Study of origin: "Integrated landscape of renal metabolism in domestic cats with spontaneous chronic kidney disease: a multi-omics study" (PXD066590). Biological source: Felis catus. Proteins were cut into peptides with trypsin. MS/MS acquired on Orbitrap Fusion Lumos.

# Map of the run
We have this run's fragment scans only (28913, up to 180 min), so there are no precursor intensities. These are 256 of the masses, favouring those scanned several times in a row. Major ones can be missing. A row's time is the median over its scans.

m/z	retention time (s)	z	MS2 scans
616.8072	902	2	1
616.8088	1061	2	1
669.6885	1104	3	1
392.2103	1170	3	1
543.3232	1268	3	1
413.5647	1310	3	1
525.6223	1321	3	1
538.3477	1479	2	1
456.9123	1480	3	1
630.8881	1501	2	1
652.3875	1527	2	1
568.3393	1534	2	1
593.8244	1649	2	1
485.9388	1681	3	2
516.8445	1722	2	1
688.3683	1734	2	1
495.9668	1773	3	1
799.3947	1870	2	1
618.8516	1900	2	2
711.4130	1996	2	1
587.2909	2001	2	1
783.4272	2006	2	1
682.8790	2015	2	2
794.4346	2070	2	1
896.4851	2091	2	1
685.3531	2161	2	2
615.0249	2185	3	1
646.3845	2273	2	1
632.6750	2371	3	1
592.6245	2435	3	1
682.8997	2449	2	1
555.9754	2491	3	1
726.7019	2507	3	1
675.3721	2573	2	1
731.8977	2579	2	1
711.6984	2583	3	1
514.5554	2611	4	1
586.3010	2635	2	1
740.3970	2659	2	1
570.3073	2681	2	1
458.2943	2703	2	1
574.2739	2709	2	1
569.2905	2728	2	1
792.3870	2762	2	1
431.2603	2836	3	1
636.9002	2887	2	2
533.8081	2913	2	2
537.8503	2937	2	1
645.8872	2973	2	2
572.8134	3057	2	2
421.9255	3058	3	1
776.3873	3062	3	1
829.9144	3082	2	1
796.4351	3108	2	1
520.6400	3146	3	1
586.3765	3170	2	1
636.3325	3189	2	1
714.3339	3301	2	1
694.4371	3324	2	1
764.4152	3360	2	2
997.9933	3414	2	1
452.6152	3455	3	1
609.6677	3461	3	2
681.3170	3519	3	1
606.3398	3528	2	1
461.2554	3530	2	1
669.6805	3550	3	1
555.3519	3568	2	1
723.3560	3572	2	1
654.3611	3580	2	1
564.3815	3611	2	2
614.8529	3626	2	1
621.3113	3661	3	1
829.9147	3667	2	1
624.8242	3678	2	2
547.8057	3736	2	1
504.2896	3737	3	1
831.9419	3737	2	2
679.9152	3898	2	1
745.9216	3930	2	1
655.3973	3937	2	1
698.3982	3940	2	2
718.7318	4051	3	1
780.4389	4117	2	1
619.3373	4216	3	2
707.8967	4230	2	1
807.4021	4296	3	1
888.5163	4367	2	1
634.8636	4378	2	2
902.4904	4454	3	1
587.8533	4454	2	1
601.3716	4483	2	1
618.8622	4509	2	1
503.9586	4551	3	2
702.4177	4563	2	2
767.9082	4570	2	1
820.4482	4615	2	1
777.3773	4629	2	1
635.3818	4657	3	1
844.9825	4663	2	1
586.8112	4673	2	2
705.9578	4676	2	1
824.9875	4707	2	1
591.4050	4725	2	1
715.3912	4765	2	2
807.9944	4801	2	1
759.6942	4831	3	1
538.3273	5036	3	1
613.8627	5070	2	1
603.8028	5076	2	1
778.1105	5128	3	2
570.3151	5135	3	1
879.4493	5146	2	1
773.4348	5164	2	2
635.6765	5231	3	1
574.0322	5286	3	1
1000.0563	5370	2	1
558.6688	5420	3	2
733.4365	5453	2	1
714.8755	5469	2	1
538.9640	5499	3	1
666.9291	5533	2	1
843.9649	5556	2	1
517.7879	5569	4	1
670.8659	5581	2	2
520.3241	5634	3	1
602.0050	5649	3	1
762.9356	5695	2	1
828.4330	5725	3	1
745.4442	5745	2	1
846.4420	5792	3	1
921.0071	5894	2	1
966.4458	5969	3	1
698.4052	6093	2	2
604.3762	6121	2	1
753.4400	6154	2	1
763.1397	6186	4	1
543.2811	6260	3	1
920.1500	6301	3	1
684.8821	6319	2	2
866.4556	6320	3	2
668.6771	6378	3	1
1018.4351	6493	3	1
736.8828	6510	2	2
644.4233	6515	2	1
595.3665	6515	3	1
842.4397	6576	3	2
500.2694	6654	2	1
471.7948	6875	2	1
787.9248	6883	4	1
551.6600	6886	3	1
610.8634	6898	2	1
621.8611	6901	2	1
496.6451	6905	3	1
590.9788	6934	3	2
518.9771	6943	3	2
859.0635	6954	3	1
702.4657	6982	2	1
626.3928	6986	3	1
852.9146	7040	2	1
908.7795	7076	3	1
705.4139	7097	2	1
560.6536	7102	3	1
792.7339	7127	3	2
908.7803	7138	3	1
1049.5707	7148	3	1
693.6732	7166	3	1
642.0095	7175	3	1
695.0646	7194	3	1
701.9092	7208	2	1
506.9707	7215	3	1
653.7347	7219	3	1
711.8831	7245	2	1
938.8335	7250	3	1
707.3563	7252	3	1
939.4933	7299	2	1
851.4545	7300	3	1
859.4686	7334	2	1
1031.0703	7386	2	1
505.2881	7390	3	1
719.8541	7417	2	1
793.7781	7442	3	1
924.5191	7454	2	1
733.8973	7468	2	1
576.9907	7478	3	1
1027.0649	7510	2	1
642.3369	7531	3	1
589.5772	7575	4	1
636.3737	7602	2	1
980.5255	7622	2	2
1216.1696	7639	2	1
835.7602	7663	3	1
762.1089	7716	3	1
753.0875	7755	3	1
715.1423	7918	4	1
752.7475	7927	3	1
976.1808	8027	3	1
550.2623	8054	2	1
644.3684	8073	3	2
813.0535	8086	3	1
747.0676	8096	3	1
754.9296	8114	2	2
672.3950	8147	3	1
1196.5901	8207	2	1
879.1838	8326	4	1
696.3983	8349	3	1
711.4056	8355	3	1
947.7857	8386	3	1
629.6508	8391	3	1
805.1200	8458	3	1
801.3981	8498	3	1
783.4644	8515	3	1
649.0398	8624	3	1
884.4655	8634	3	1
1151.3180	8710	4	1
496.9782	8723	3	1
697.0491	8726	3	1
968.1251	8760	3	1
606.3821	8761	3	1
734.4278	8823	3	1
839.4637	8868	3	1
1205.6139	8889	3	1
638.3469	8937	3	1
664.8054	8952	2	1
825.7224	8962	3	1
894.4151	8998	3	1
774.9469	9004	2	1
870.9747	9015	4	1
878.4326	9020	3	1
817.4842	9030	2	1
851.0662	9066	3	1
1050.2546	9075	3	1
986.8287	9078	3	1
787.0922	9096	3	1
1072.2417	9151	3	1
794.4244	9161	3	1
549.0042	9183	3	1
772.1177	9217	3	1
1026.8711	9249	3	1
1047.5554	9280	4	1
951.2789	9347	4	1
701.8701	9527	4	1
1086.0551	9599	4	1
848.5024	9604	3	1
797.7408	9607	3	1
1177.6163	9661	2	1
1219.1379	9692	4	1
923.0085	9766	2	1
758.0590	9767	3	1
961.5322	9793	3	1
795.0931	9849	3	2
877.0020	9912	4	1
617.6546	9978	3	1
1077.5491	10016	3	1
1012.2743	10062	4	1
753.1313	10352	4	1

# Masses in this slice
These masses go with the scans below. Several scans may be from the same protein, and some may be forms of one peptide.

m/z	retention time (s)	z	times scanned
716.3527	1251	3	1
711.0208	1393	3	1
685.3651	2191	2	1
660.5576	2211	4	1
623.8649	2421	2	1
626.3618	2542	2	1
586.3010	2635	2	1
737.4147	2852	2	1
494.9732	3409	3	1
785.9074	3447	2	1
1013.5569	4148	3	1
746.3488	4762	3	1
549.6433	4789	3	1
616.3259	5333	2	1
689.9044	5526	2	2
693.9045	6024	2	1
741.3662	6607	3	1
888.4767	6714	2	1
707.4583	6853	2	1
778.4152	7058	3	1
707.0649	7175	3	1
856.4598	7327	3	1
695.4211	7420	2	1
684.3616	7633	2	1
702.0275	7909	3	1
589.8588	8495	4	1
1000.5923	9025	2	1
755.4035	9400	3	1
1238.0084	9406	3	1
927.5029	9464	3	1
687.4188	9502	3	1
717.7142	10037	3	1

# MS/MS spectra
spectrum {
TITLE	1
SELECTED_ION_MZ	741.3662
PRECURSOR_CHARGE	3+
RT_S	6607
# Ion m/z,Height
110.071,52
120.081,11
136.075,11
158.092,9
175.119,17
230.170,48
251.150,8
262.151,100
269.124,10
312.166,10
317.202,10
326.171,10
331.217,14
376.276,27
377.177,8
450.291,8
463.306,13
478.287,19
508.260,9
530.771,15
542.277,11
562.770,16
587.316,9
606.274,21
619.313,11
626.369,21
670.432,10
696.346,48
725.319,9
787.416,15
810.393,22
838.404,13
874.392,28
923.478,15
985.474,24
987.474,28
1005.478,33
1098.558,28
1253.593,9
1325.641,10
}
Proposed peptide: (+229.16)-DM(+15.99)NPGNLHLFINAYN(+0.98)SR [confident, 98%]
Source protein: N-myc downstream-regulated gene 1 protein (NDRG1, A0ABI7WCY6)
What each peak is: 175.119 (y1 +R) | 262.151 (y2 +S) | 377.177 (y3 +N(+0.98)) | 725.319 (y6 +NAY) | 838.404 (y7 +I) | 985.474 (y8 +F) | 1098.558 (y9 +L) | 606.274 (b3 +(+229.16)-DM(+15.99)N) | 874.392 (b6 +PGN) | 987.474 (b7 +L) | 562.770 (b8++ +H) | 619.313 (b9++ +L) | 158.092 (y1-NH3) | 542.277 (b3-CH4SO) | 696.346 (b5-CH4SO) | 810.393 (b6-CH4SO) | 923.478 (b7-CH4SO) | 317.202 (a1) | 251.150 (internal-LH) | 269.124 (internal-NPG) | 110.071 (H immonium) | 120.081 (F immonium) | 136.075 (Y immonium) | 230.170 (tag ion)

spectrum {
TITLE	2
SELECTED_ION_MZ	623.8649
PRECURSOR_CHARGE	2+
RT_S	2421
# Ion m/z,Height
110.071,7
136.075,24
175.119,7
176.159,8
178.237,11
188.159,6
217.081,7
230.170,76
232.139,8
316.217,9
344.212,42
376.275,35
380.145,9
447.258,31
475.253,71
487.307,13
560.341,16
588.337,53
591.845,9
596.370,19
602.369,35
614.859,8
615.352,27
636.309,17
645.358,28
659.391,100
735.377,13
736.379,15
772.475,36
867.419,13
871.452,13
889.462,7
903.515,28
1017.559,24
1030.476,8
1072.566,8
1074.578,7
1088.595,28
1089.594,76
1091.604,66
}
Proposed peptide: (+229.16)-NMIGPEK(+229.16) [confident, 98%]
Source protein: L-fuconate dehydratase (ENOSF1, A0ABI7WES6)
What each peak is: 376.275 (y1 +K(+229.16)) | 602.369 (y3 +PE) | 659.391 (y4 +G) | 772.475 (y5 +I) | 903.515 (y6 +M) | 344.212 (b1 +(+229.16)-N) | 475.253 (b2 +M) | 588.337 (b3 +I) | 645.358 (b4 +G) | 871.452 (b6 +PE) | 487.307 (y2-H2O) | 316.217 (a1) | 447.258 (a2) | 560.341 (a3) | 614.859 (prec-H2O++) | 615.352 (prec-NH3++) | 230.170 (tag ion)

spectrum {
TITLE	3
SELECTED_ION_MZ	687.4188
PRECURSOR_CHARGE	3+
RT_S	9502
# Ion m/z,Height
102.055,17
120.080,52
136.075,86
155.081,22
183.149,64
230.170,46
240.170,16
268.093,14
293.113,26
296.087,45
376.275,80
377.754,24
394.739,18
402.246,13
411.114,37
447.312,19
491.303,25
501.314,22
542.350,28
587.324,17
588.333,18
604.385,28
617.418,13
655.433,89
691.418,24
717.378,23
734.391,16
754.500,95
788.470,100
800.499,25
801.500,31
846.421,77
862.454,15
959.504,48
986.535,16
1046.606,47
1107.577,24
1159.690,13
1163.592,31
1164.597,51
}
Proposed peptide: (+229.16)-AAGILVYELLPSLDK(+229.16) [confident, 99%]
Source protein: N-acetyl-alpha-glucosaminidase (NAGLU, A0ABI7X4W2)
What each peak is: 376.275 (y1 +K(+229.16)) | 491.303 (y2 +D) | 604.385 (y3 +L) | 691.418 (y4 +S) | 788.470 (y5 +P) | 394.739 (y5++) | 542.350 (b4) | 655.433 (b5 +L) | 754.500 (b6 +V) | 1046.606 (b8 +YE) | 1159.690 (b9 +L) | 293.113 (internal-YE) | 102.055 (E immonium) | 136.075 (Y immonium) | 230.170 (tag ion)

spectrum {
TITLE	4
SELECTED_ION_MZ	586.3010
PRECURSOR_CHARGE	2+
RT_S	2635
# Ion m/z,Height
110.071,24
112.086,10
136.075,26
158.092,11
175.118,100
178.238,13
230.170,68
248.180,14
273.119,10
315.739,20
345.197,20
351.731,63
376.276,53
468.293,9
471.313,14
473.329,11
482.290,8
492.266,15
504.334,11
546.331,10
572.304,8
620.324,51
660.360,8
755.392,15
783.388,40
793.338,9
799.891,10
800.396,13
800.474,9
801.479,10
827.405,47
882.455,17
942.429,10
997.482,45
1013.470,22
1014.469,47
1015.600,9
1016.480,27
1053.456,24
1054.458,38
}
Proposed peptide: (+229.16)-DFQYVDR [confident, 99%]
Source protein: ENTH domain-containing protein (EPN1, A0ABI7ZUU4)
What each peak is: 175.118 (y1 +R) | 827.405 (y6) | 345.197 (b1 +(+229.16)-D) | 492.266 (b2 +F) | 620.324 (b3 +Q) | 783.388 (b4 +Y) | 882.455 (b5 +V) | 997.482 (b6 +D) | 158.092 (y1-NH3) | 273.119 (y2-NH3) | 755.392 (a4) | 112.086 (R-NH3 immonium) | 136.075 (Y immonium) | 230.170 (tag ion)

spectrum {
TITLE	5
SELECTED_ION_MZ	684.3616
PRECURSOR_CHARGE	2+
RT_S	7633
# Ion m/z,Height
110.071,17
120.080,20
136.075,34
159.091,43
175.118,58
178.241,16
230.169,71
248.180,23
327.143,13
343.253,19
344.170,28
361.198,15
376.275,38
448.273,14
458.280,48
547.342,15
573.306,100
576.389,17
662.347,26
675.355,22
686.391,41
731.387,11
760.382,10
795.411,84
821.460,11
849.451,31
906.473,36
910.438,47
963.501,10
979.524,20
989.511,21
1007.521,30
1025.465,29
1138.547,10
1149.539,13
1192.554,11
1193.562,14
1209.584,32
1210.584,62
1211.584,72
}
Proposed peptide: (+229.16)-LDDLYGTWR [confident, 99%]
Source protein: Large ribosomal subunit protein uL4 (RPL4, A0ABI7XSW3)
What each peak is: 175.118 (y1 +R) | 361.198 (y2 +W) | 795.411 (y6) | 910.438 (y7 +D) | 1025.465 (y8 +D) | 343.253 (b1 +(+229.16)-L) | 458.280 (b2 +D) | 573.306 (b3 +D) | 686.391 (b4 +L) | 849.451 (b5 +Y) | 906.473 (b6 +G) | 1007.521 (b7 +T) | 344.170 (y2-NH3) | 989.511 (b7-H2O) | 821.460 (a5) | 979.524 (a7) | 675.355 (prec-H2O++) | 136.075 (Y immonium) | 159.091 (W immonium) | 230.169 (tag ion)

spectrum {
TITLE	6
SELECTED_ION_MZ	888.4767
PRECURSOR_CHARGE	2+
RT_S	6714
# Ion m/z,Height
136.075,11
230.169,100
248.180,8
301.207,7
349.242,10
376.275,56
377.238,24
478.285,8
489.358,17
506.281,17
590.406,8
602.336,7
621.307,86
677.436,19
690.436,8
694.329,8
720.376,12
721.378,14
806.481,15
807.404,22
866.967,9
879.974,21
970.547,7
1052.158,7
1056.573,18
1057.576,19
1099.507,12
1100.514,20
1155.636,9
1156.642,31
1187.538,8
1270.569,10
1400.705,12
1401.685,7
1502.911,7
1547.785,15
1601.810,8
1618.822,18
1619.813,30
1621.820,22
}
Proposed peptide: (+229.16)-FEDVSYESTLK(+229.16) [confident, 99%]
Source protein: Thimet oligopeptidase (THOP1, A0ABI7YAK7)
What each peak is: 376.275 (y1 +K(+229.16)) | 489.358 (y2 +L) | 590.406 (y3 +T) | 677.436 (y4 +S) | 806.481 (y5 +E) | 1056.573 (y7 +SY) | 1155.636 (y8 +V) | 377.238 (b1 +(+229.16)-F) | 506.281 (b2 +E) | 621.307 (b3 +D) | 720.376 (b4 +V) | 807.404 (b5 +S) | 1099.507 (b7 +YE) | 349.242 (a1) | 478.285 (a2) | 136.075 (Y immonium) | 230.169 (tag ion) | 1057.576 (y7 M+1)

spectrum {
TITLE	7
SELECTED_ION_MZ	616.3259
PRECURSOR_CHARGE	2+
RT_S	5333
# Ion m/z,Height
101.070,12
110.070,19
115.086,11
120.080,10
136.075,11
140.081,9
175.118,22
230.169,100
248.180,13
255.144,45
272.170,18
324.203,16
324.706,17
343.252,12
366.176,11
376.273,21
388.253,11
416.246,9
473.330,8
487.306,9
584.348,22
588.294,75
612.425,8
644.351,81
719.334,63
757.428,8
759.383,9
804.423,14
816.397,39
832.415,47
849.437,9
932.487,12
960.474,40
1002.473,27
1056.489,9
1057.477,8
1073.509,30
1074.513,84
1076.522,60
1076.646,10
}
Proposed peptide: (+229.16)-WGDMIQPR [confident, 99%]
Source protein: Androgen dependent TFPI regulating protein (ADTRP, A0ABI7XFP9)
What each peak is: 175.118 (y1 +R) | 272.170 (y2 +P) | 644.351 (y5 +MIQ) | 759.383 (y6 +D) | 816.397 (y7 +G) | 416.246 (b1 +(+229.16)-W) | 588.294 (b3 +GD) | 719.334 (b4 +M) | 832.415 (b5 +I) | 960.474 (b6 +Q) | 255.144 (y2-NH3) | 388.253 (a1) | 804.423 (a5) | 101.070 (Q immonium) | 230.169 (tag ion)

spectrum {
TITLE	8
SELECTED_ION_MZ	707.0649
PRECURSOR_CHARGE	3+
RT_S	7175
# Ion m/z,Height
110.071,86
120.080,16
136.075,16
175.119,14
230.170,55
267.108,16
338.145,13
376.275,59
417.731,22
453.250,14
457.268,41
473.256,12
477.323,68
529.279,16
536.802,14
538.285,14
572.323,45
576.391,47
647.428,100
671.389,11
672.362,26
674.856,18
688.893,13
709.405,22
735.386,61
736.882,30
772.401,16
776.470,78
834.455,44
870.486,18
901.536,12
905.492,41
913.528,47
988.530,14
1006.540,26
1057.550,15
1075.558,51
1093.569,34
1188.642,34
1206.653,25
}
Proposed peptide: (+229.16)-NLDYVATSIHEAVTK(+229.16) [confident, 99%]
Source protein: Aspartate aminotransferase (GOT1, A0ABI7YEG4)
What each peak is: 376.275 (y1 +K(+229.16)) | 477.323 (y2 +T) | 576.391 (y3 +V) | 647.428 (y4 +A) | 776.470 (y5 +E) | 913.528 (y6 +H) | 457.268 (y6++) | 572.323 (b3 +(+229.16)-NLD) | 735.386 (b4 +Y) | 834.455 (b5 +V) | 905.492 (b6 +A) | 1006.540 (b7 +T) | 1093.569 (b8 +S) | 1206.653 (b9 +I) | 672.362 (b10++ +H) | 736.882 (b11++ +E) | 772.401 (b12++ +A) | 988.530 (b7-H2O) | 1075.558 (b8-H2O) | 1188.642 (b9-H2O) | 267.108 (internal-HE) | 338.145 (internal-HEA) | 110.071 (H immonium) | 136.075 (Y immonium) | 230.170 (tag ion)

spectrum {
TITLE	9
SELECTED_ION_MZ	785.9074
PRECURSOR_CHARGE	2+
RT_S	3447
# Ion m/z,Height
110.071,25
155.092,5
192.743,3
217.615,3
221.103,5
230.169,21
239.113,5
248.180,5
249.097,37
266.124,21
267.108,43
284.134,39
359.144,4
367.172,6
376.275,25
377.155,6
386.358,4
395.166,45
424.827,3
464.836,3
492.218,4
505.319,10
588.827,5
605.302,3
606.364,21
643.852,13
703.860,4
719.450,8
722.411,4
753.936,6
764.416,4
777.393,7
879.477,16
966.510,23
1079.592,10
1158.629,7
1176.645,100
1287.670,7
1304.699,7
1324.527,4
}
Proposed peptide: (+42.01)-SHQPLSC(+57.02)LTEK(+229.16) [confident, 99%]
Source protein: Optineurin (OPTN, A0ABI7XJT6)
What each peak is: 376.275 (y1 +K(+229.16)) | 505.319 (y2 +E) | 606.364 (y3 +T) | 719.450 (y4 +L) | 879.477 (y5 +C(+57.02)) | 966.510 (y6 +S) | 1079.592 (y7 +L) | 1176.645 (y8 +P) | 588.827 (y8++) | 1304.699 (y9 +Q) | 267.108 (b2 +(+42.01)-SH) | 395.166 (b3 +Q) | 492.218 (b4 +P) | 605.302 (b5 +L) | 1158.629 (y8-H2O) | 1287.670 (y9-NH3) | 643.852 (y9-H2O++) | 249.097 (b2-H2O) | 377.155 (b3-H2O) | 239.113 (a2) | 367.172 (a3) | 777.393 (prec-NH3++) | 266.124 (internal-HQ) | 110.071 (H immonium) | 230.169 (tag ion)

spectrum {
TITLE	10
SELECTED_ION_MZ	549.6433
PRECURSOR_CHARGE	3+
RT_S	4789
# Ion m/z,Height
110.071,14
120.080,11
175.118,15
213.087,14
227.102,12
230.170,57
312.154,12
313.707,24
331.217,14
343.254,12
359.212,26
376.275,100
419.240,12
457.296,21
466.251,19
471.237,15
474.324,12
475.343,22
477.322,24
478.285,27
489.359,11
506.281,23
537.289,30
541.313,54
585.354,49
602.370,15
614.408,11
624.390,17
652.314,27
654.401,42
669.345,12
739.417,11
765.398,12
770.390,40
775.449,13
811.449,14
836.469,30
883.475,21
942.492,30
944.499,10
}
Proposed peptide: (+229.16)-LNQPEPDFTK(+229.16) [confident, 99%]
Source protein: Unconventional myosin-Id (MYO1E, A0ABI7Y7B4)
What each peak is: 376.275 (y1 +K(+229.16)) | 477.322 (y2 +T) | 624.390 (y3 +F) | 739.417 (y4 +D) | 836.469 (y5 +P) | 343.254 (b1 +(+229.16)-L) | 457.296 (b2 +N) | 585.354 (b3 +Q) | 811.449 (b5 +PE) | 120.080 (F immonium) | 230.170 (tag ion)

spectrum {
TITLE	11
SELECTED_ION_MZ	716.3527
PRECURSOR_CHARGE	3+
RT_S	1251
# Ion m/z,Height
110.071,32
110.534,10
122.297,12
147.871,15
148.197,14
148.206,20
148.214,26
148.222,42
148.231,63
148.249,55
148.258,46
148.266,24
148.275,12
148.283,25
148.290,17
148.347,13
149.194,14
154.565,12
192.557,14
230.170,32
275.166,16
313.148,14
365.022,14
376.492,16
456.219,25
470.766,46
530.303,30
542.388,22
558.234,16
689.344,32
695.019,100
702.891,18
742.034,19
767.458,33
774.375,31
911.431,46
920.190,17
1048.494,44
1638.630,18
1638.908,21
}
Proposed peptide: (+229.16)-QLVM(+15.99)NHMHHEDQQVR [tentative, 60%] or (+229.16)-QLVMNHM(+15.99)HHEDQQVR [doubtful, 25%]
Source protein: V-type proton ATPase subunit H (ATP6V1H, A0ABI7XEG8)
What each peak is, taking the likeliest candidate: 530.303 (y4) | 774.375 (y6 +ED) | 911.431 (y7 +H) | 456.219 (y7++) | 1048.494 (y8 +H) | 767.458 (b5-CH4SO) | 542.388 (a3) | 695.019 (prec-CH4SO+++) | 110.071 (H immonium) | 230.170 (tag ion)

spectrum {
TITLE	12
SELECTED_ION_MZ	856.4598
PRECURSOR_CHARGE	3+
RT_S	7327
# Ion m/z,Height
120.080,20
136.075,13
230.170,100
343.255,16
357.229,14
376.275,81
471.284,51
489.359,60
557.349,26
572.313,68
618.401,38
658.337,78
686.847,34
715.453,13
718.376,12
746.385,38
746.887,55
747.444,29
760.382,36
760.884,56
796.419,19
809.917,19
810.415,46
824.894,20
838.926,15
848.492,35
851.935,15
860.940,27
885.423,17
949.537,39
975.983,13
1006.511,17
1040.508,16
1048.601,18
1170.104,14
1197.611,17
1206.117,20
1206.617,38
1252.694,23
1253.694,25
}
Proposed peptide: (+229.16)-IVDRIDSDGDGFVTTEELK(+229.16) [confident, 99%]
Source protein: EF-hand domain-containing protein (RCN1, A0ABI7XJI8)
What each peak is: 376.275 (y1 +K(+229.16)) | 489.359 (y2 +L) | 618.401 (y3 +E) | 747.444 (y4 +E) | 848.492 (y5 +T) | 949.537 (y6 +T) | 1048.601 (y7 +V) | 1252.694 (y9 +GF) | 343.255 (b1 +(+229.16)-I) | 557.349 (b3 +VD) | 357.229 (b4++ +R) | 471.284 (b6++ +ID) | 572.313 (b8++ +SD) | 658.337 (b10++ +GD) | 686.847 (b11++ +G) | 760.382 (b12++ +F) | 809.917 (b13++ +V) | 851.935 (b14-NH3++) | 120.080 (F immonium) | 230.170 (tag ion) | 760.884 (b12++ M+1) | 1253.694 (y9 M+1)

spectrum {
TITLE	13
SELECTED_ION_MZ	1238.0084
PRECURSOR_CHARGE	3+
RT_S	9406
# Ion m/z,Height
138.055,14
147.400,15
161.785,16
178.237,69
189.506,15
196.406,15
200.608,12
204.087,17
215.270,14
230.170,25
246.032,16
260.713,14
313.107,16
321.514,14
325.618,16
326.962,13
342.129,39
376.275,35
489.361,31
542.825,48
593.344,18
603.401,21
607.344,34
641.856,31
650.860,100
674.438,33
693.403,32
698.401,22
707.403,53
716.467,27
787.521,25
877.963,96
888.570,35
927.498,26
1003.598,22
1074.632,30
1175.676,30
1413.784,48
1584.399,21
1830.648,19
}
Proposed peptide: (+229.16)-K(+229.16)EPVGDESIPEDVLNLDDLTADTLANLK(+229.16) [confident, 99%]
Source protein: serine--tRNA ligase (SARS1, A0ABI7ZLF4)
What each peak is: 376.275 (y1 +K(+229.16)) | 489.361 (y2 +L) | 603.401 (y3 +N) | 674.438 (y4 +A) | 787.521 (y5 +L) | 888.570 (y6 +T) | 1003.598 (y7 +D) | 1074.632 (y8 +A) | 1175.676 (y9 +T) | 716.467 (b2 +(+229.16)-K(+229.16)E) | 542.825 (b6++) | 607.344 (b7++ +E) | 650.860 (b8++ +S) | 1413.784 (b9 +I) | 707.403 (b9++) | 877.963 (b12++ +PED) | 927.498 (b13++ +V) | 641.856 (b8-H2O++) | 698.401 (b9-H2O++) | 342.129 (internal-PED) | 230.170 (tag ion)

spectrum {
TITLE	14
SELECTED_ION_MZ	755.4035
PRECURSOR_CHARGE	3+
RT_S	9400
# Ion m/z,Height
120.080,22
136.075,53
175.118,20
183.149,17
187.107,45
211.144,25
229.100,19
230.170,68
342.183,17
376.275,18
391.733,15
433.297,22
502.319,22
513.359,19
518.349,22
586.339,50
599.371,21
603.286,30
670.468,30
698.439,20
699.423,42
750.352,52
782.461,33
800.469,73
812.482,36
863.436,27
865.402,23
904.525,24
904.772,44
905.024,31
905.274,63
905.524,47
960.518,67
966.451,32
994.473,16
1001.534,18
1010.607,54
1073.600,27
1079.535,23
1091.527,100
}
Proposed peptide: (+229.16)-GLGELTPLYPMLFGGGQER [confident, 99%]
Source protein: Selenocysteine lyase (SCLY, A0ABI7X0A7)
What each peak is: 175.118 (y1 +R) | 603.286 (y6) | 750.352 (y7 +F) | 863.436 (y8 +L) | 994.473 (y9 +M) | 1091.527 (y10 +P) | 586.339 (b4) | 699.423 (b5 +L) | 800.469 (b6 +T) | 1010.607 (b8 +PL) | 782.461 (b6-H2O) | 183.149 (internal-PL-CO) | 211.144 (internal-PL) | 229.100 (internal-PM) | 342.183 (internal-PML) | 120.080 (F immonium) | 136.075 (Y immonium) | 230.170 (tag ion)

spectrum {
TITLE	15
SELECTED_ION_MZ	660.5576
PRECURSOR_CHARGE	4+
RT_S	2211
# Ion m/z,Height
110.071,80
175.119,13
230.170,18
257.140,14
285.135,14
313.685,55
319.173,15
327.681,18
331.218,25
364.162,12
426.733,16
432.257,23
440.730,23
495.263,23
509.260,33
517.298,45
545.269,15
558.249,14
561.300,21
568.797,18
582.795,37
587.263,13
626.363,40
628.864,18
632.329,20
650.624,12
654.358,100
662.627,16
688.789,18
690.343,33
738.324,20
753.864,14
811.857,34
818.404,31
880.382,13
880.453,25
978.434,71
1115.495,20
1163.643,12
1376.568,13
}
Proposed peptide: (+229.16)-TWHPEHFVC(+57.02)THC(+57.02)QEEIGSR [confident, 99%]
Source protein: Paxillin (PXN, A0ABI7ZX44)
What each peak is: 175.119 (y1 +R) | 319.173 (y3 +GS) | 432.257 (y4 +I) | 561.300 (y5 +E) | 690.343 (y6 +E) | 818.404 (y7 +Q) | 978.434 (y8 +C(+57.02)) | 1115.495 (y9 +H) | 558.249 (y9++) | 1376.568 (y11 +C(+57.02)T) | 688.789 (y11++) | 738.324 (y12++ +V) | 811.857 (y13++ +F) | 880.382 (y14++ +H) | 587.263 (y14+++) | 662.627 (y16+++ +PE) | 331.218 (b1 +(+229.16)-T) | 517.298 (b2 +W) | 654.358 (b3 +H) | 327.681 (b3++) | 880.453 (b5 +PE) | 440.730 (b5++) | 509.260 (b6++ +H) | 582.795 (b7++ +F) | 632.329 (b8++ +V) | 650.624 (b13+++) | 753.864 (b10-H2O++) | 626.363 (a3) | 257.140 (internal-HF-CO) | 285.135 (internal-HF) | 364.162 (internal-HPE) | 110.071 (H immonium) | 230.170 (tag ion)

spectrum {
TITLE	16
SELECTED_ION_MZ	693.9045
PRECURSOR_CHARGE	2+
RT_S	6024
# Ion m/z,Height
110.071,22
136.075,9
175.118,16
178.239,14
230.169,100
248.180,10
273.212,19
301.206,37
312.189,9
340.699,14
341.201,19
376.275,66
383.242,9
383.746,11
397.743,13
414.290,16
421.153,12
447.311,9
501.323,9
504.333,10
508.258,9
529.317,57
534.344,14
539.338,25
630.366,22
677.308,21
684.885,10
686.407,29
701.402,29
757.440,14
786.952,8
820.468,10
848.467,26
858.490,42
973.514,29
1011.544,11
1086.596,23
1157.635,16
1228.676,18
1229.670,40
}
Proposed peptide: (+229.16)-ALDTAFYK(+229.16) [confident, 99%]
Source protein: TROVE domain-containing protein (RO60, A0ABI7Y3N1)
What each peak is: 376.275 (y1 +K(+229.16)) | 539.338 (y2 +Y) | 686.407 (y3 +F) | 757.440 (y4 +A) | 858.490 (y5 +T) | 973.514 (y6 +D) | 1086.596 (y7 +L) | 301.206 (b1 +(+229.16)-A) | 414.290 (b2 +L) | 529.317 (b3 +D) | 630.366 (b4 +T) | 701.402 (b5 +A) | 848.467 (b6 +F) | 273.212 (a1) | 501.323 (a3) | 136.075 (Y immonium) | 230.169 (tag ion)

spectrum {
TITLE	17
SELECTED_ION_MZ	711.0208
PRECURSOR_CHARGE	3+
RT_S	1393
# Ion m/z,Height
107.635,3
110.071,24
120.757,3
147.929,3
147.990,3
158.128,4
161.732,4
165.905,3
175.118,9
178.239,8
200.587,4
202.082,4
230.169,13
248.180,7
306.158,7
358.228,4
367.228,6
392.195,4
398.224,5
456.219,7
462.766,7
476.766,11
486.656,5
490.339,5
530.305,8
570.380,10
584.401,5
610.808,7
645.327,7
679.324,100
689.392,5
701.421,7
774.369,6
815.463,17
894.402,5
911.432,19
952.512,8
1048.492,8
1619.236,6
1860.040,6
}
Proposed peptide: (+229.16)-QLVMNHMHHEDQQVR [confident, 99%]
Source protein: V-type proton ATPase subunit H (ATP6V1H, A0ABI7XEG8)
What each peak is: 175.118 (y1 +R) | 530.305 (y4 +QQV) | 645.327 (y5 +D) | 774.369 (y6 +E) | 911.432 (y7 +H) | 456.219 (y7++) | 1048.492 (y8 +H) | 358.228 (b1 +(+229.16)-Q) | 570.380 (b3 +LV) | 701.421 (b4 +M) | 815.463 (b5 +N) | 952.512 (b6 +H) | 476.766 (b6++) | 610.808 (b8++ +MH) | 894.402 (y7-NH3) | 110.071 (H immonium) | 230.169 (tag ion)

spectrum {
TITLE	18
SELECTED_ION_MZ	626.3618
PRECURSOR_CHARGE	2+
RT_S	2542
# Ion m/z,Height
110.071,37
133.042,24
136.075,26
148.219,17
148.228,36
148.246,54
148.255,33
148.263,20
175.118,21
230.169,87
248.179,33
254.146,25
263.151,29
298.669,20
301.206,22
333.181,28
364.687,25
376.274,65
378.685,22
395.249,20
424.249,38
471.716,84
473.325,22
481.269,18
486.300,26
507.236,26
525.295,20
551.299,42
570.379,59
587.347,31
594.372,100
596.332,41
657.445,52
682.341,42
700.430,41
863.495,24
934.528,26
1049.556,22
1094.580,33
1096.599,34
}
Proposed peptide: (+229.16)-ASYMPPK(+229.16) [fairly confident, 95%]
Source protein: L-fuconate dehydratase (ENOSF1, A0ABI7WES6)
What each peak is: 376.274 (y1 +K(+229.16)) | 473.325 (y2 +P) | 570.379 (y3 +P) | 301.206 (b1 +(+229.16)-A) | 551.299 (b3 +SY) | 682.341 (b4 +M) | 136.075 (Y immonium) | 230.169 (tag ion)
Likely interfering peptide: (+229.16)-GHTAC(+57.02)ADAYLTPTIR [z=3] - 175.118 (y1) | 424.249 (b2) | 486.300 (y4) | 525.295 (b3) | 587.347 (y5) | 596.332 (b4) | 700.430 (y6) | 863.495 (y7) | 934.528 (y8) | 1049.556 (y9)

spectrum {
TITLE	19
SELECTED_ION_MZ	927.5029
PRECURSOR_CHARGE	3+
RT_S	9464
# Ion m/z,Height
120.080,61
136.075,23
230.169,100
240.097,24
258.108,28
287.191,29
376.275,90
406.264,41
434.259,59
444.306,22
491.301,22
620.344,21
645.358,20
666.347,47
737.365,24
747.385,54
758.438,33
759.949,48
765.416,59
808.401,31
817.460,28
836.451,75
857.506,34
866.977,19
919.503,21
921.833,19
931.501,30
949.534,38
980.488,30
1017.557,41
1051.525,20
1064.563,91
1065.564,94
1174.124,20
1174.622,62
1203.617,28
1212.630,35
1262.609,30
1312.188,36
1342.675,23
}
Proposed peptide: (+229.16)-GFPTDATLDDIK(+229.16)EWLEDK(+229.16) [confident, 99%]
Source protein: Small RNA binding exonuclease protection factor La (SSB, A0ABI7ZJN1)
What each peak is: 376.275 (y1 +K(+229.16)) | 491.301 (y2 +D) | 620.344 (y3 +E) | 919.503 (y5 +WL) | 759.949 (y8++ +IK(+229.16)E) | 817.460 (y9++ +D) | 1017.557 (y13++) | 1174.124 (y16++ +PTD) | 287.191 (b1 +(+229.16)-G) | 434.259 (b2 +F) | 747.385 (b5 +PTD) | 1262.609 (b10) | 866.977 (b12++ +IK(+229.16)) | 931.501 (b13++ +E) | 406.264 (a2) | 921.833 (prec-NH3+++) | 120.080 (F immonium) | 230.169 (tag ion)

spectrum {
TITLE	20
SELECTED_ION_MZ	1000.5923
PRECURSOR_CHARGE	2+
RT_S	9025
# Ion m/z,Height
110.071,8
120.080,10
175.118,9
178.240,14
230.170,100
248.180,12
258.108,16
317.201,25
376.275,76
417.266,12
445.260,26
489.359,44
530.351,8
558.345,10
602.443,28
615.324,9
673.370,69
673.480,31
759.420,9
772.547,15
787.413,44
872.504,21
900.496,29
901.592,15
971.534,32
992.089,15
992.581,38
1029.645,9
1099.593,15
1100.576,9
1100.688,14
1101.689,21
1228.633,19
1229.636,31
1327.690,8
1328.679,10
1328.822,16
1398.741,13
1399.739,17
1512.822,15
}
Proposed peptide: (+229.16)-SQLDNLAQEVALLK(+229.16) [confident, 99%]
Source protein: C-type lectin domain family 3 member B (CLEC3B, A0ABI8ARZ4)
What each peak is: 376.275 (y1 +K(+229.16)) | 489.359 (y2 +L) | 602.443 (y3 +L) | 673.480 (y4 +A) | 772.547 (y5 +V) | 901.592 (y6 +E) | 1029.645 (y7 +Q) | 1100.688 (y8 +A) | 317.201 (b1 +(+229.16)-S) | 445.260 (b2 +Q) | 558.345 (b3 +L) | 673.370 (b4 +D) | 787.413 (b5 +N) | 900.496 (b6 +L) | 971.534 (b7 +A) | 1099.593 (b8 +Q) | 1228.633 (b9 +E) | 1398.741 (b11 +VA) | 417.266 (a2) | 530.351 (a3) | 759.420 (a5) | 872.504 (a6) | 258.108 (internal-QE) | 230.170 (tag ion) | 1399.739 (b11 M+1)

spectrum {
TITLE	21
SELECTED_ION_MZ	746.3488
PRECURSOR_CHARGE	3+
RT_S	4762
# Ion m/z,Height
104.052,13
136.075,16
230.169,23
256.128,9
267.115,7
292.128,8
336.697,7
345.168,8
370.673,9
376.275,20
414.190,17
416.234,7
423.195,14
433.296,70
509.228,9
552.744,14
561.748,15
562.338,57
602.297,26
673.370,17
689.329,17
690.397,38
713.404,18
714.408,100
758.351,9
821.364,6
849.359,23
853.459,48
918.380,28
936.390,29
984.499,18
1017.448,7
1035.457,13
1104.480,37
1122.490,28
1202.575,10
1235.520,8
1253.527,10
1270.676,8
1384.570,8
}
Proposed peptide: (+229.16)-ADGESC(+57.02)SVSMMYQEGK(+229.16) [confident, 99%]
Source protein: Serpin family C member 1 (SERPINC1, A0ABI7WBH0)
What each peak is: 376.275 (y1 +K(+229.16)) | 433.296 (y2 +G) | 562.338 (y3 +E) | 690.397 (y4 +Q) | 853.459 (y5 +Y) | 984.499 (y6 +M) | 1202.575 (y8 +SM) | 416.234 (b2 +(+229.16)-AD) | 602.297 (b4 +GE) | 689.329 (b5 +S) | 849.359 (b6 +C(+57.02)) | 936.390 (b7 +S) | 1035.457 (b8 +V) | 1122.490 (b9 +S) | 1253.527 (b10 +M) | 1384.570 (b11 +M) | 673.370 (y4-NH3) | 336.697 (y4-H2O++) | 918.380 (b7-H2O) | 1017.448 (b8-H2O) | 1104.480 (b9-H2O) | 1235.520 (b10-H2O) | 821.364 (a6) | 292.128 (internal-YQ) | 104.052 (M immonium) | 136.075 (Y immonium) | 230.169 (tag ion)

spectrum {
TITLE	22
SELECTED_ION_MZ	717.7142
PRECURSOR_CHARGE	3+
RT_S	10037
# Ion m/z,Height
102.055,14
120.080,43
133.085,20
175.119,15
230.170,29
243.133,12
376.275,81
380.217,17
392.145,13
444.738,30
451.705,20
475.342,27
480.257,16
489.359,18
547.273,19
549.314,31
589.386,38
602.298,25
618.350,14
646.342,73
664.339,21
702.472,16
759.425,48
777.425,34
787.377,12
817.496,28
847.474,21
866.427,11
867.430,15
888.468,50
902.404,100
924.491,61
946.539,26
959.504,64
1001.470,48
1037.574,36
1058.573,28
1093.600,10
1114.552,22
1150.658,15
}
Proposed peptide: (+229.16)-DQEGQDVLLFIDNIFR [confident, 99%]
Source protein: ATP synthase subunit beta (ATP5F1B, A0ABI7XJT4)
What each peak is: 175.119 (y1 +R) | 549.314 (y4 +NIF) | 664.339 (y5 +D) | 777.425 (y6 +I) | 924.491 (y7 +F) | 1037.574 (y8 +L) | 1150.658 (y9 +L) | 602.298 (b3 +(+229.16)-DQE) | 787.377 (b5 +GQ) | 902.404 (b6 +D) | 1001.470 (b7 +V) | 1114.552 (b8 +L) | 102.055 (E immonium) | 120.080 (F immonium) | 230.170 (tag ion)
Likely interfering peptide: (+229.16)-ADMVIEAVFEDLNVK(+229.16) [z=3] - 376.275 (y1) | 475.342 (y2) | 547.273 (b3) | 589.386 (y3) | 646.342 (b4) | 702.472 (y4) | 759.425 (b5) | 817.496 (y5) | 888.468 (b6) | 946.539 (y6) | 959.504 (b7) | 1058.573 (b8) | 1093.600 (y7)

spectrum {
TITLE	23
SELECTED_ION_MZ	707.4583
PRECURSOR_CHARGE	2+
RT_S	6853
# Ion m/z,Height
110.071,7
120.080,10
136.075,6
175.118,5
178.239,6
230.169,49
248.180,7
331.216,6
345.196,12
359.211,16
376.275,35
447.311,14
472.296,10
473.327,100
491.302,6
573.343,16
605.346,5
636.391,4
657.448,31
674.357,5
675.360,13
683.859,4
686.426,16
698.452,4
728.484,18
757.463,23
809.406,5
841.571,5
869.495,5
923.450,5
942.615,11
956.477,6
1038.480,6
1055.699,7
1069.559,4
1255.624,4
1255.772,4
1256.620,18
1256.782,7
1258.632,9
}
Proposed peptide: (+229.16)-EITIAPLAK(+229.16) [confident, 99%]
Source protein: DENN domain containing 10 (DENND10, A0ABI7WSL8)
What each peak is: 376.275 (y1 +K(+229.16)) | 447.311 (y2 +A) | 657.448 (y4 +PL) | 728.484 (y5 +A) | 841.571 (y6 +I) | 942.615 (y7 +T) | 1055.699 (y8 +I) | 359.211 (b1 +(+229.16)-E) | 472.296 (b2 +I) | 573.343 (b3 +T) | 686.426 (b4 +I) | 757.463 (b5 +A) | 331.216 (a1) | 698.452 (prec-H2O++) | 230.169 (tag ion)

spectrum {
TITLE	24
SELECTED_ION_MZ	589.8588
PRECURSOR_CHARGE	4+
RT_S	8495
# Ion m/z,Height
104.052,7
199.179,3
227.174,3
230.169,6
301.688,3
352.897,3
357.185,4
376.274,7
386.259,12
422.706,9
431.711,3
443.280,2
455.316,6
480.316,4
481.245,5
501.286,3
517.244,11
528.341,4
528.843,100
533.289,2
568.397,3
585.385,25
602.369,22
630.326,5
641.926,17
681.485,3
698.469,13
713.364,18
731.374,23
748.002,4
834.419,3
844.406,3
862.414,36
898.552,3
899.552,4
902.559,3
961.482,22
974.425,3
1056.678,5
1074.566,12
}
Proposed peptide: (+229.16)-GDDITMVLILPK(+229.16)PEK(+229.16) [confident, 99%]
Source protein: Serpin family C member 1 (SERPINC1, A0ABI7WBH0)
What each peak is: 376.274 (y1 +K(+229.16)) | 602.369 (y3 +PE) | 301.688 (y3++) | 480.316 (y4++ +K(+229.16)) | 1056.678 (y5 +P) | 528.843 (y5++) | 352.897 (y5+++) | 585.385 (y6++ +L) | 641.926 (y7++ +I) | 698.469 (y8++ +L) | 748.002 (y9++ +V) | 517.244 (b3 +(+229.16)-GDD) | 630.326 (b4 +I) | 731.374 (b5 +T) | 862.414 (b6 +M) | 961.482 (b7 +V) | 1074.566 (b8 +L) | 713.364 (b5-H2O) | 844.406 (b6-H2O) | 834.419 (a6) | 199.179 (internal-LI-CO) | 227.174 (internal-LI) | 455.316 (internal-PK(+229.16)) | 568.397 (internal-LPK(+229.16)) | 681.485 (internal-ILPK(+229.16)) | 104.052 (M immonium) | 230.169 (tag ion)

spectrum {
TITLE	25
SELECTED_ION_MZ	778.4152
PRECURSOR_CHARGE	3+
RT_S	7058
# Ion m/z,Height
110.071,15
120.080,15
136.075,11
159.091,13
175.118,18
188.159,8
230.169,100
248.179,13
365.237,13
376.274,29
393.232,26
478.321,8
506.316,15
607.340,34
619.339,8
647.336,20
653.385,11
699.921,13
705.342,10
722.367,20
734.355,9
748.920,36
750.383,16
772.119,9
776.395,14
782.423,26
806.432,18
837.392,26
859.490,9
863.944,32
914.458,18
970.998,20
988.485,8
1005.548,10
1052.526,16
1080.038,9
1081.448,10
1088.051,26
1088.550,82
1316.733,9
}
Proposed peptide: (+229.16)-YLFELK(+229.16)EDDDAC(+57.02)K(+229.16) [confident, 99%]
Source protein: NAD(+) diphosphatase (NUDT13, A0ABI7ZQ66)
What each peak is: 376.274 (y1 +K(+229.16)) | 607.340 (y3 +AC(+57.02)) | 722.367 (y4 +D) | 837.392 (y5 +D) | 1081.448 (y7 +ED) | 776.395 (y9++ +LK(+229.16)) | 914.458 (y11++ +FE) | 970.998 (y12++ +L) | 393.232 (b1 +(+229.16)-Y) | 506.316 (b2 +L) | 653.385 (b3 +F) | 782.423 (b4 +E) | 748.920 (b8++) | 806.432 (b9++ +D) | 863.944 (b10++ +D) | 705.342 (y4-NH3) | 365.237 (a1) | 478.321 (a2) | 120.080 (F immonium) | 136.075 (Y immonium) | 230.169 (tag ion)

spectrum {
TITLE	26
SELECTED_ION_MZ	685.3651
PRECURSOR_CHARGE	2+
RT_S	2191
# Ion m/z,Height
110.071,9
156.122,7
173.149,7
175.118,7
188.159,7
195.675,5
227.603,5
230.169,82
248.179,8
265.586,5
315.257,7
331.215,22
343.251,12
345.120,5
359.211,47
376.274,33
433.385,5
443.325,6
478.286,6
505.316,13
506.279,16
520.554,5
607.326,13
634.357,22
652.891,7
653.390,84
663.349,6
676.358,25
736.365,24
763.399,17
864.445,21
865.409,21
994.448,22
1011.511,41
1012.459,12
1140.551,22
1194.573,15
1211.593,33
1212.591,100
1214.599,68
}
Proposed peptide: (+229.16)-FETEEEK(+229.16) [leaning, 80%] or (+229.16)-EFTEEEK(+229.16) [doubtful, 15%]
Source protein: Dynein regulatory complex subunit 2 (CCDC65, A0ABI8AK60), if the peptide is right
What each peak is, taking the likeliest candidate: 376.274 (y1 +K(+229.16)) | 505.316 (y2 +E) | 634.357 (y3 +E) | 763.399 (y4 +E) | 864.445 (y5 +T) | 506.279 (b2 +(+229.16)-FE) | 607.326 (b3 +T) | 736.365 (b4 +E) | 865.409 (b5 +E) | 994.448 (b6 +E) | 478.286 (a2) | 676.358 (prec-H2O++) | 230.169 (tag ion)

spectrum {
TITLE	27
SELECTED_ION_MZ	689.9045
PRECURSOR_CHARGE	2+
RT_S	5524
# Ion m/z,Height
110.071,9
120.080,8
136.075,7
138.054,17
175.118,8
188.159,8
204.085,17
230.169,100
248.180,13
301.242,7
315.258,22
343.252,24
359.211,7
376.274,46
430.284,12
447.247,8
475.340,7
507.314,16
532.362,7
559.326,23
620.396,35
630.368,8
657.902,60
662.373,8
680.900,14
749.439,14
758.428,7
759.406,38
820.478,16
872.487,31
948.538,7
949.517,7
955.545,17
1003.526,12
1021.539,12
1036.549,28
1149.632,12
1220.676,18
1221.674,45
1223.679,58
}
Proposed peptide: (+229.16)-LSEAELMK(+229.16) [confident, 99%]
Source protein: Optineurin (OPTN, A0ABI7XJT6)
What each peak is: 376.274 (y1 +K(+229.16)) | 507.314 (y2 +M) | 620.396 (y3 +L) | 749.439 (y4 +E) | 820.478 (y5 +A) | 949.517 (y6 +E) | 1036.549 (y7 +S) | 343.252 (b1 +(+229.16)-L) | 430.284 (b2 +S) | 559.326 (b3 +E) | 630.368 (b4 +A) | 759.406 (b5 +E) | 872.487 (b6 +L) | 1003.526 (b7 +M) | 315.258 (a1) | 680.900 (prec-H2O++) | 230.169 (tag ion)

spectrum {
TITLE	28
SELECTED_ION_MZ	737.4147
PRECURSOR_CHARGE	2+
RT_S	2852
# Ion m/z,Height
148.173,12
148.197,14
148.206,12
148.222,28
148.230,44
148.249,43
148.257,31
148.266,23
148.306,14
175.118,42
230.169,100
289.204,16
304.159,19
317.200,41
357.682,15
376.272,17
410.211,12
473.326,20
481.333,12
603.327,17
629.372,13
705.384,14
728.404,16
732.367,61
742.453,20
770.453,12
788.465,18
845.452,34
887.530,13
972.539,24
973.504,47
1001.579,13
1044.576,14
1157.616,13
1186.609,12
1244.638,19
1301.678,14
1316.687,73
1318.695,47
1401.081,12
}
Proposed peptide: (+229.16)-SGQTEIQVNLR [confident, 99%]
Source protein: NAD(+) diphosphatase (NUDT13, A0ABI7ZQ66)
What each peak is: 175.118 (y1 +R) | 629.372 (y5) | 742.453 (y6 +I) | 972.539 (y8 +TE) | 1157.616 (y10 +GQ) | 317.200 (b1 +(+229.16)-S) | 603.327 (b4 +GQT) | 732.367 (b5 +E) | 845.452 (b6 +I) | 973.504 (b7 +Q) | 1186.609 (b9 +VN) | 289.204 (a1) | 728.404 (prec-H2O++) | 230.169 (tag ion)

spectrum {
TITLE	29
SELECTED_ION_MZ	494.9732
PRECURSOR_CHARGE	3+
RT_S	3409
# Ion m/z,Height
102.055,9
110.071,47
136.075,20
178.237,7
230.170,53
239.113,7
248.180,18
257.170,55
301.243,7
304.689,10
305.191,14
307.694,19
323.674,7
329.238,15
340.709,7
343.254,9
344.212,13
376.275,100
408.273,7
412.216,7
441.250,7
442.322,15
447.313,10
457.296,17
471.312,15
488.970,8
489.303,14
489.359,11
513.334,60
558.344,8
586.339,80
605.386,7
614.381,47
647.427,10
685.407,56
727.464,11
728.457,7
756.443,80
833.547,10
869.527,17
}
Proposed peptide: (+229.16)-NLEVALTHK(+229.16) [confident, 99%]
Source protein: SH3 domain-containing protein (MIA3, A0ABI7W3I9)
What each peak is: 376.275 (y1 +K(+229.16)) | 513.334 (y2 +H) | 257.170 (y2++) | 614.381 (y3 +T) | 307.694 (y3++) | 727.464 (y4 +L) | 344.212 (b1 +(+229.16)-N) | 457.296 (b2 +L) | 586.339 (b3 +E) | 685.407 (b4 +V) | 756.443 (b5 +A) | 869.527 (b6 +L) | 558.344 (a3) | 488.970 (prec-H2O+++) | 239.113 (internal-TH) | 102.055 (E immonium) | 110.071 (H immonium) | 230.170 (tag ion) | 489.303 (prec-H2O+++ M+1)

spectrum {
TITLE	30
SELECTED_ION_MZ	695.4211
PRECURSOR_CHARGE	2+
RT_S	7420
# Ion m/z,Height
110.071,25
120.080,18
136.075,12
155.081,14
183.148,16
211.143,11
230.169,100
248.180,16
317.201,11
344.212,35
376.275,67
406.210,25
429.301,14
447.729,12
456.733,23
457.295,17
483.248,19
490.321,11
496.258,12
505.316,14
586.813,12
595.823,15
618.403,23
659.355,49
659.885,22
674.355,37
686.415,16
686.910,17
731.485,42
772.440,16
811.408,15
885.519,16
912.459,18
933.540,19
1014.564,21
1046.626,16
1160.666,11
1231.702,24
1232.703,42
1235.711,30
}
Proposed peptide: (+229.16)-NLSDLLEK(+229.16) [confident, 99%]
Source protein: Glycosyl transferase CAP10 domain-containing protein (POGLUT3, A0ABI7XIP8)
What each peak is: 376.275 (y1 +K(+229.16)) | 505.316 (y2 +E) | 618.403 (y3 +L) | 731.485 (y4 +L) | 933.540 (y6 +SD) | 1046.626 (y7 +L) | 344.212 (b1 +(+229.16)-N) | 457.295 (b2 +L) | 659.355 (b4 +SD) | 772.440 (b5 +L) | 885.519 (b6 +L) | 1014.564 (b7 +E) | 429.301 (a2) | 686.415 (prec-H2O++) | 686.910 (prec-NH3++) | 230.169 (tag ion)

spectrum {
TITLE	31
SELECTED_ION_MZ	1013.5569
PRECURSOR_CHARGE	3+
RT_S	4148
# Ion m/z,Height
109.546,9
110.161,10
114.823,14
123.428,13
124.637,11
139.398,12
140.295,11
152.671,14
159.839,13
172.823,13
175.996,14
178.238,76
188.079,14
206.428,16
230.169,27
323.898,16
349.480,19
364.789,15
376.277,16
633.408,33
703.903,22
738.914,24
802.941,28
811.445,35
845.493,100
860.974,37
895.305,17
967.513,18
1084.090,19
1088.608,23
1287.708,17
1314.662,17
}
Proposed peptide: (+229.16)-SPRPTSAPAIAQSQVTEGSVPDASVK(+229.16) [fairly confident, 90%]
Source protein: Protein 4.1 (EPB41, A0ABI7ZZM5)
What each peak is: 376.277 (y1 +K(+229.16)) | 633.408 (y4 +ASV) | 845.493 (y6 +PD) | 1088.608 (y9 +GSV) | 703.903 (b12++) | 811.445 (b14++ +SQ) | 860.974 (b15++ +V) | 1084.090 (y20-NH3++) | 738.914 (b13-NH3++) | 802.941 (b14-NH3++) | 967.513 (b17-NH3++) | 230.169 (tag ion)

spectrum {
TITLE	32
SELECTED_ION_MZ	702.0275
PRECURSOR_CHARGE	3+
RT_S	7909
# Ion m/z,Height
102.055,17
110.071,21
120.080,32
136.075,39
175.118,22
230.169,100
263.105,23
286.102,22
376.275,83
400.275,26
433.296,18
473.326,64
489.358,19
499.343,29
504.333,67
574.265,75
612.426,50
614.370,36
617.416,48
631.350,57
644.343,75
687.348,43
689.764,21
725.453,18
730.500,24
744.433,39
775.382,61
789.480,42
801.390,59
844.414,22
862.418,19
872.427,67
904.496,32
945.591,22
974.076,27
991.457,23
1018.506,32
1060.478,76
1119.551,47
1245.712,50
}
Proposed peptide: (+229.16)-DDNINALTNC(+57.02)ITQLNR [confident, 99%]
Source protein: SH3 domain-containing protein (MIA3, A0ABI7W3I9)
What each peak is: 175.118 (y1 +R) | 631.350 (y5) | 744.433 (y6 +I) | 1018.506 (y8 +NC(+57.02)) | 1119.551 (y9 +T) | 574.265 (b3 +(+229.16)-DDN) | 687.348 (b4 +I) | 801.390 (b5 +N) | 872.427 (b6 +A) | 230.169 (tag ion)

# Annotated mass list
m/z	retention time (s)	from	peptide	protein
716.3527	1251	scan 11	(+229.16)-QLVM(+15.99)NHMHHEDQQVR (site uncertain)	ATP6V1H
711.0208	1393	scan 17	(+229.16)-QLVMNHMHHEDQQVR	ATP6V1H
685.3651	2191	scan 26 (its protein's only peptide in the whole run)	(+229.16)-FETEEEK(+229.16) (uncertain)	CCDC65, if the peptide is right (rests on one peptide)
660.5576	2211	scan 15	(+229.16)-TWHPEHFVC(+57.02)THC(+57.02)QEEIGSR	PXN
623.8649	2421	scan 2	(+229.16)-NMIGPEK(+229.16)	ENOSF1
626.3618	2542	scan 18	(+229.16)-ASYMPPK(+229.16)	ENOSF1
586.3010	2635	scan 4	(+229.16)-DFQYVDR	EPN1
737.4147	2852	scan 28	(+229.16)-SGQTEIQVNLR	NUDT13
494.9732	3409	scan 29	(+229.16)-NLEVALTHK(+229.16)	MIA3
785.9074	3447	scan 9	(+42.01)-SHQPLSC(+57.02)LTEK(+229.16)	OPTN
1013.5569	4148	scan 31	(+229.16)-SPRPTSAPAIAQSQVTEGSVPDASVK(+229.16)	EPB41
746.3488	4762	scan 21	(+229.16)-ADGESC(+57.02)SVSMMYQEGK(+229.16)	SERPINC1
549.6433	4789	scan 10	(+229.16)-LNQPEPDFTK(+229.16)	MYO1E
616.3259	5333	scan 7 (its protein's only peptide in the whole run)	(+229.16)-WGDMIQPR	ADTRP (rests on one peptide)
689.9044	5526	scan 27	(+229.16)-LSEAELMK(+229.16)	OPTN
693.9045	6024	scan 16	(+229.16)-ALDTAFYK(+229.16)	RO60
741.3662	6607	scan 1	(+229.16)-DM(+15.99)NPGNLHLFINAYN(+0.98)SR	NDRG1
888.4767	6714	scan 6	(+229.16)-FEDVSYESTLK(+229.16)	THOP1
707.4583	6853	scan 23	(+229.16)-EITIAPLAK(+229.16)	DENND10
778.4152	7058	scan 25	(+229.16)-YLFELK(+229.16)EDDDAC(+57.02)K(+229.16)	NUDT13
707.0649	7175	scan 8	(+229.16)-NLDYVATSIHEAVTK(+229.16)	GOT1
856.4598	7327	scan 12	(+229.16)-IVDRIDSDGDGFVTTEELK(+229.16)	RCN1
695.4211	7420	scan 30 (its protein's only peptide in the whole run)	(+229.16)-NLSDLLEK(+229.16)	POGLUT3 (rests on one peptide)
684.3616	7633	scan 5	(+229.16)-LDDLYGTWR	RPL4
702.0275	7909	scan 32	(+229.16)-DDNINALTNC(+57.02)ITQLNR	MIA3
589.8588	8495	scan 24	(+229.16)-GDDITMVLILPK(+229.16)PEK(+229.16)	SERPINC1
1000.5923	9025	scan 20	(+229.16)-SQLDNLAQEVALLK(+229.16)	CLEC3B
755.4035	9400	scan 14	(+229.16)-GLGELTPLYPMLFGGGQER	SCLY
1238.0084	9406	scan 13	(+229.16)-K(+229.16)EPVGDESIPEDVLNLDDLTADTLANLK(+229.16)	SARS1
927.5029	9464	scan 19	(+229.16)-GFPTDATLDDIK(+229.16)EWLEDK(+229.16)	SSB
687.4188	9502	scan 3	(+229.16)-AAGILVYELLPSLDK(+229.16)	NAGLU
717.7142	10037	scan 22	(+229.16)-DQEGQDVLLFIDNIFR	ATP5F1B

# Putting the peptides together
- Scans 2 and 18: 2 peptides of L-fuconate dehydratase (ENOSF1, A0ABI7WES6). These scans cover residues 239-245 and 404-410 of its 443 residues.
- Scans 9 and 27: 2 peptides of Optineurin (OPTN, A0ABI7XJT6). These scans cover residues 2-12 and 314-321 of its 587 residues.
- Scans 21 and 24: 2 peptides of Serpin family C member 1 (SERPINC1, A0ABI7WBH0). These scans cover residues 274-289 and 308-322 of its 449 residues.
- Scans 25 and 28: 2 peptides of NAD(+) diphosphatase (NUDT13, A0ABI7ZQ66). These scans cover residues 29-41 and 282-292 of its 350 residues.
- Scans 29 and 32: 2 peptides of SH3 domain-containing protein (MIA3, A0ABI7W3I9). These scans cover residues 1394-1418 of its 1935 residues.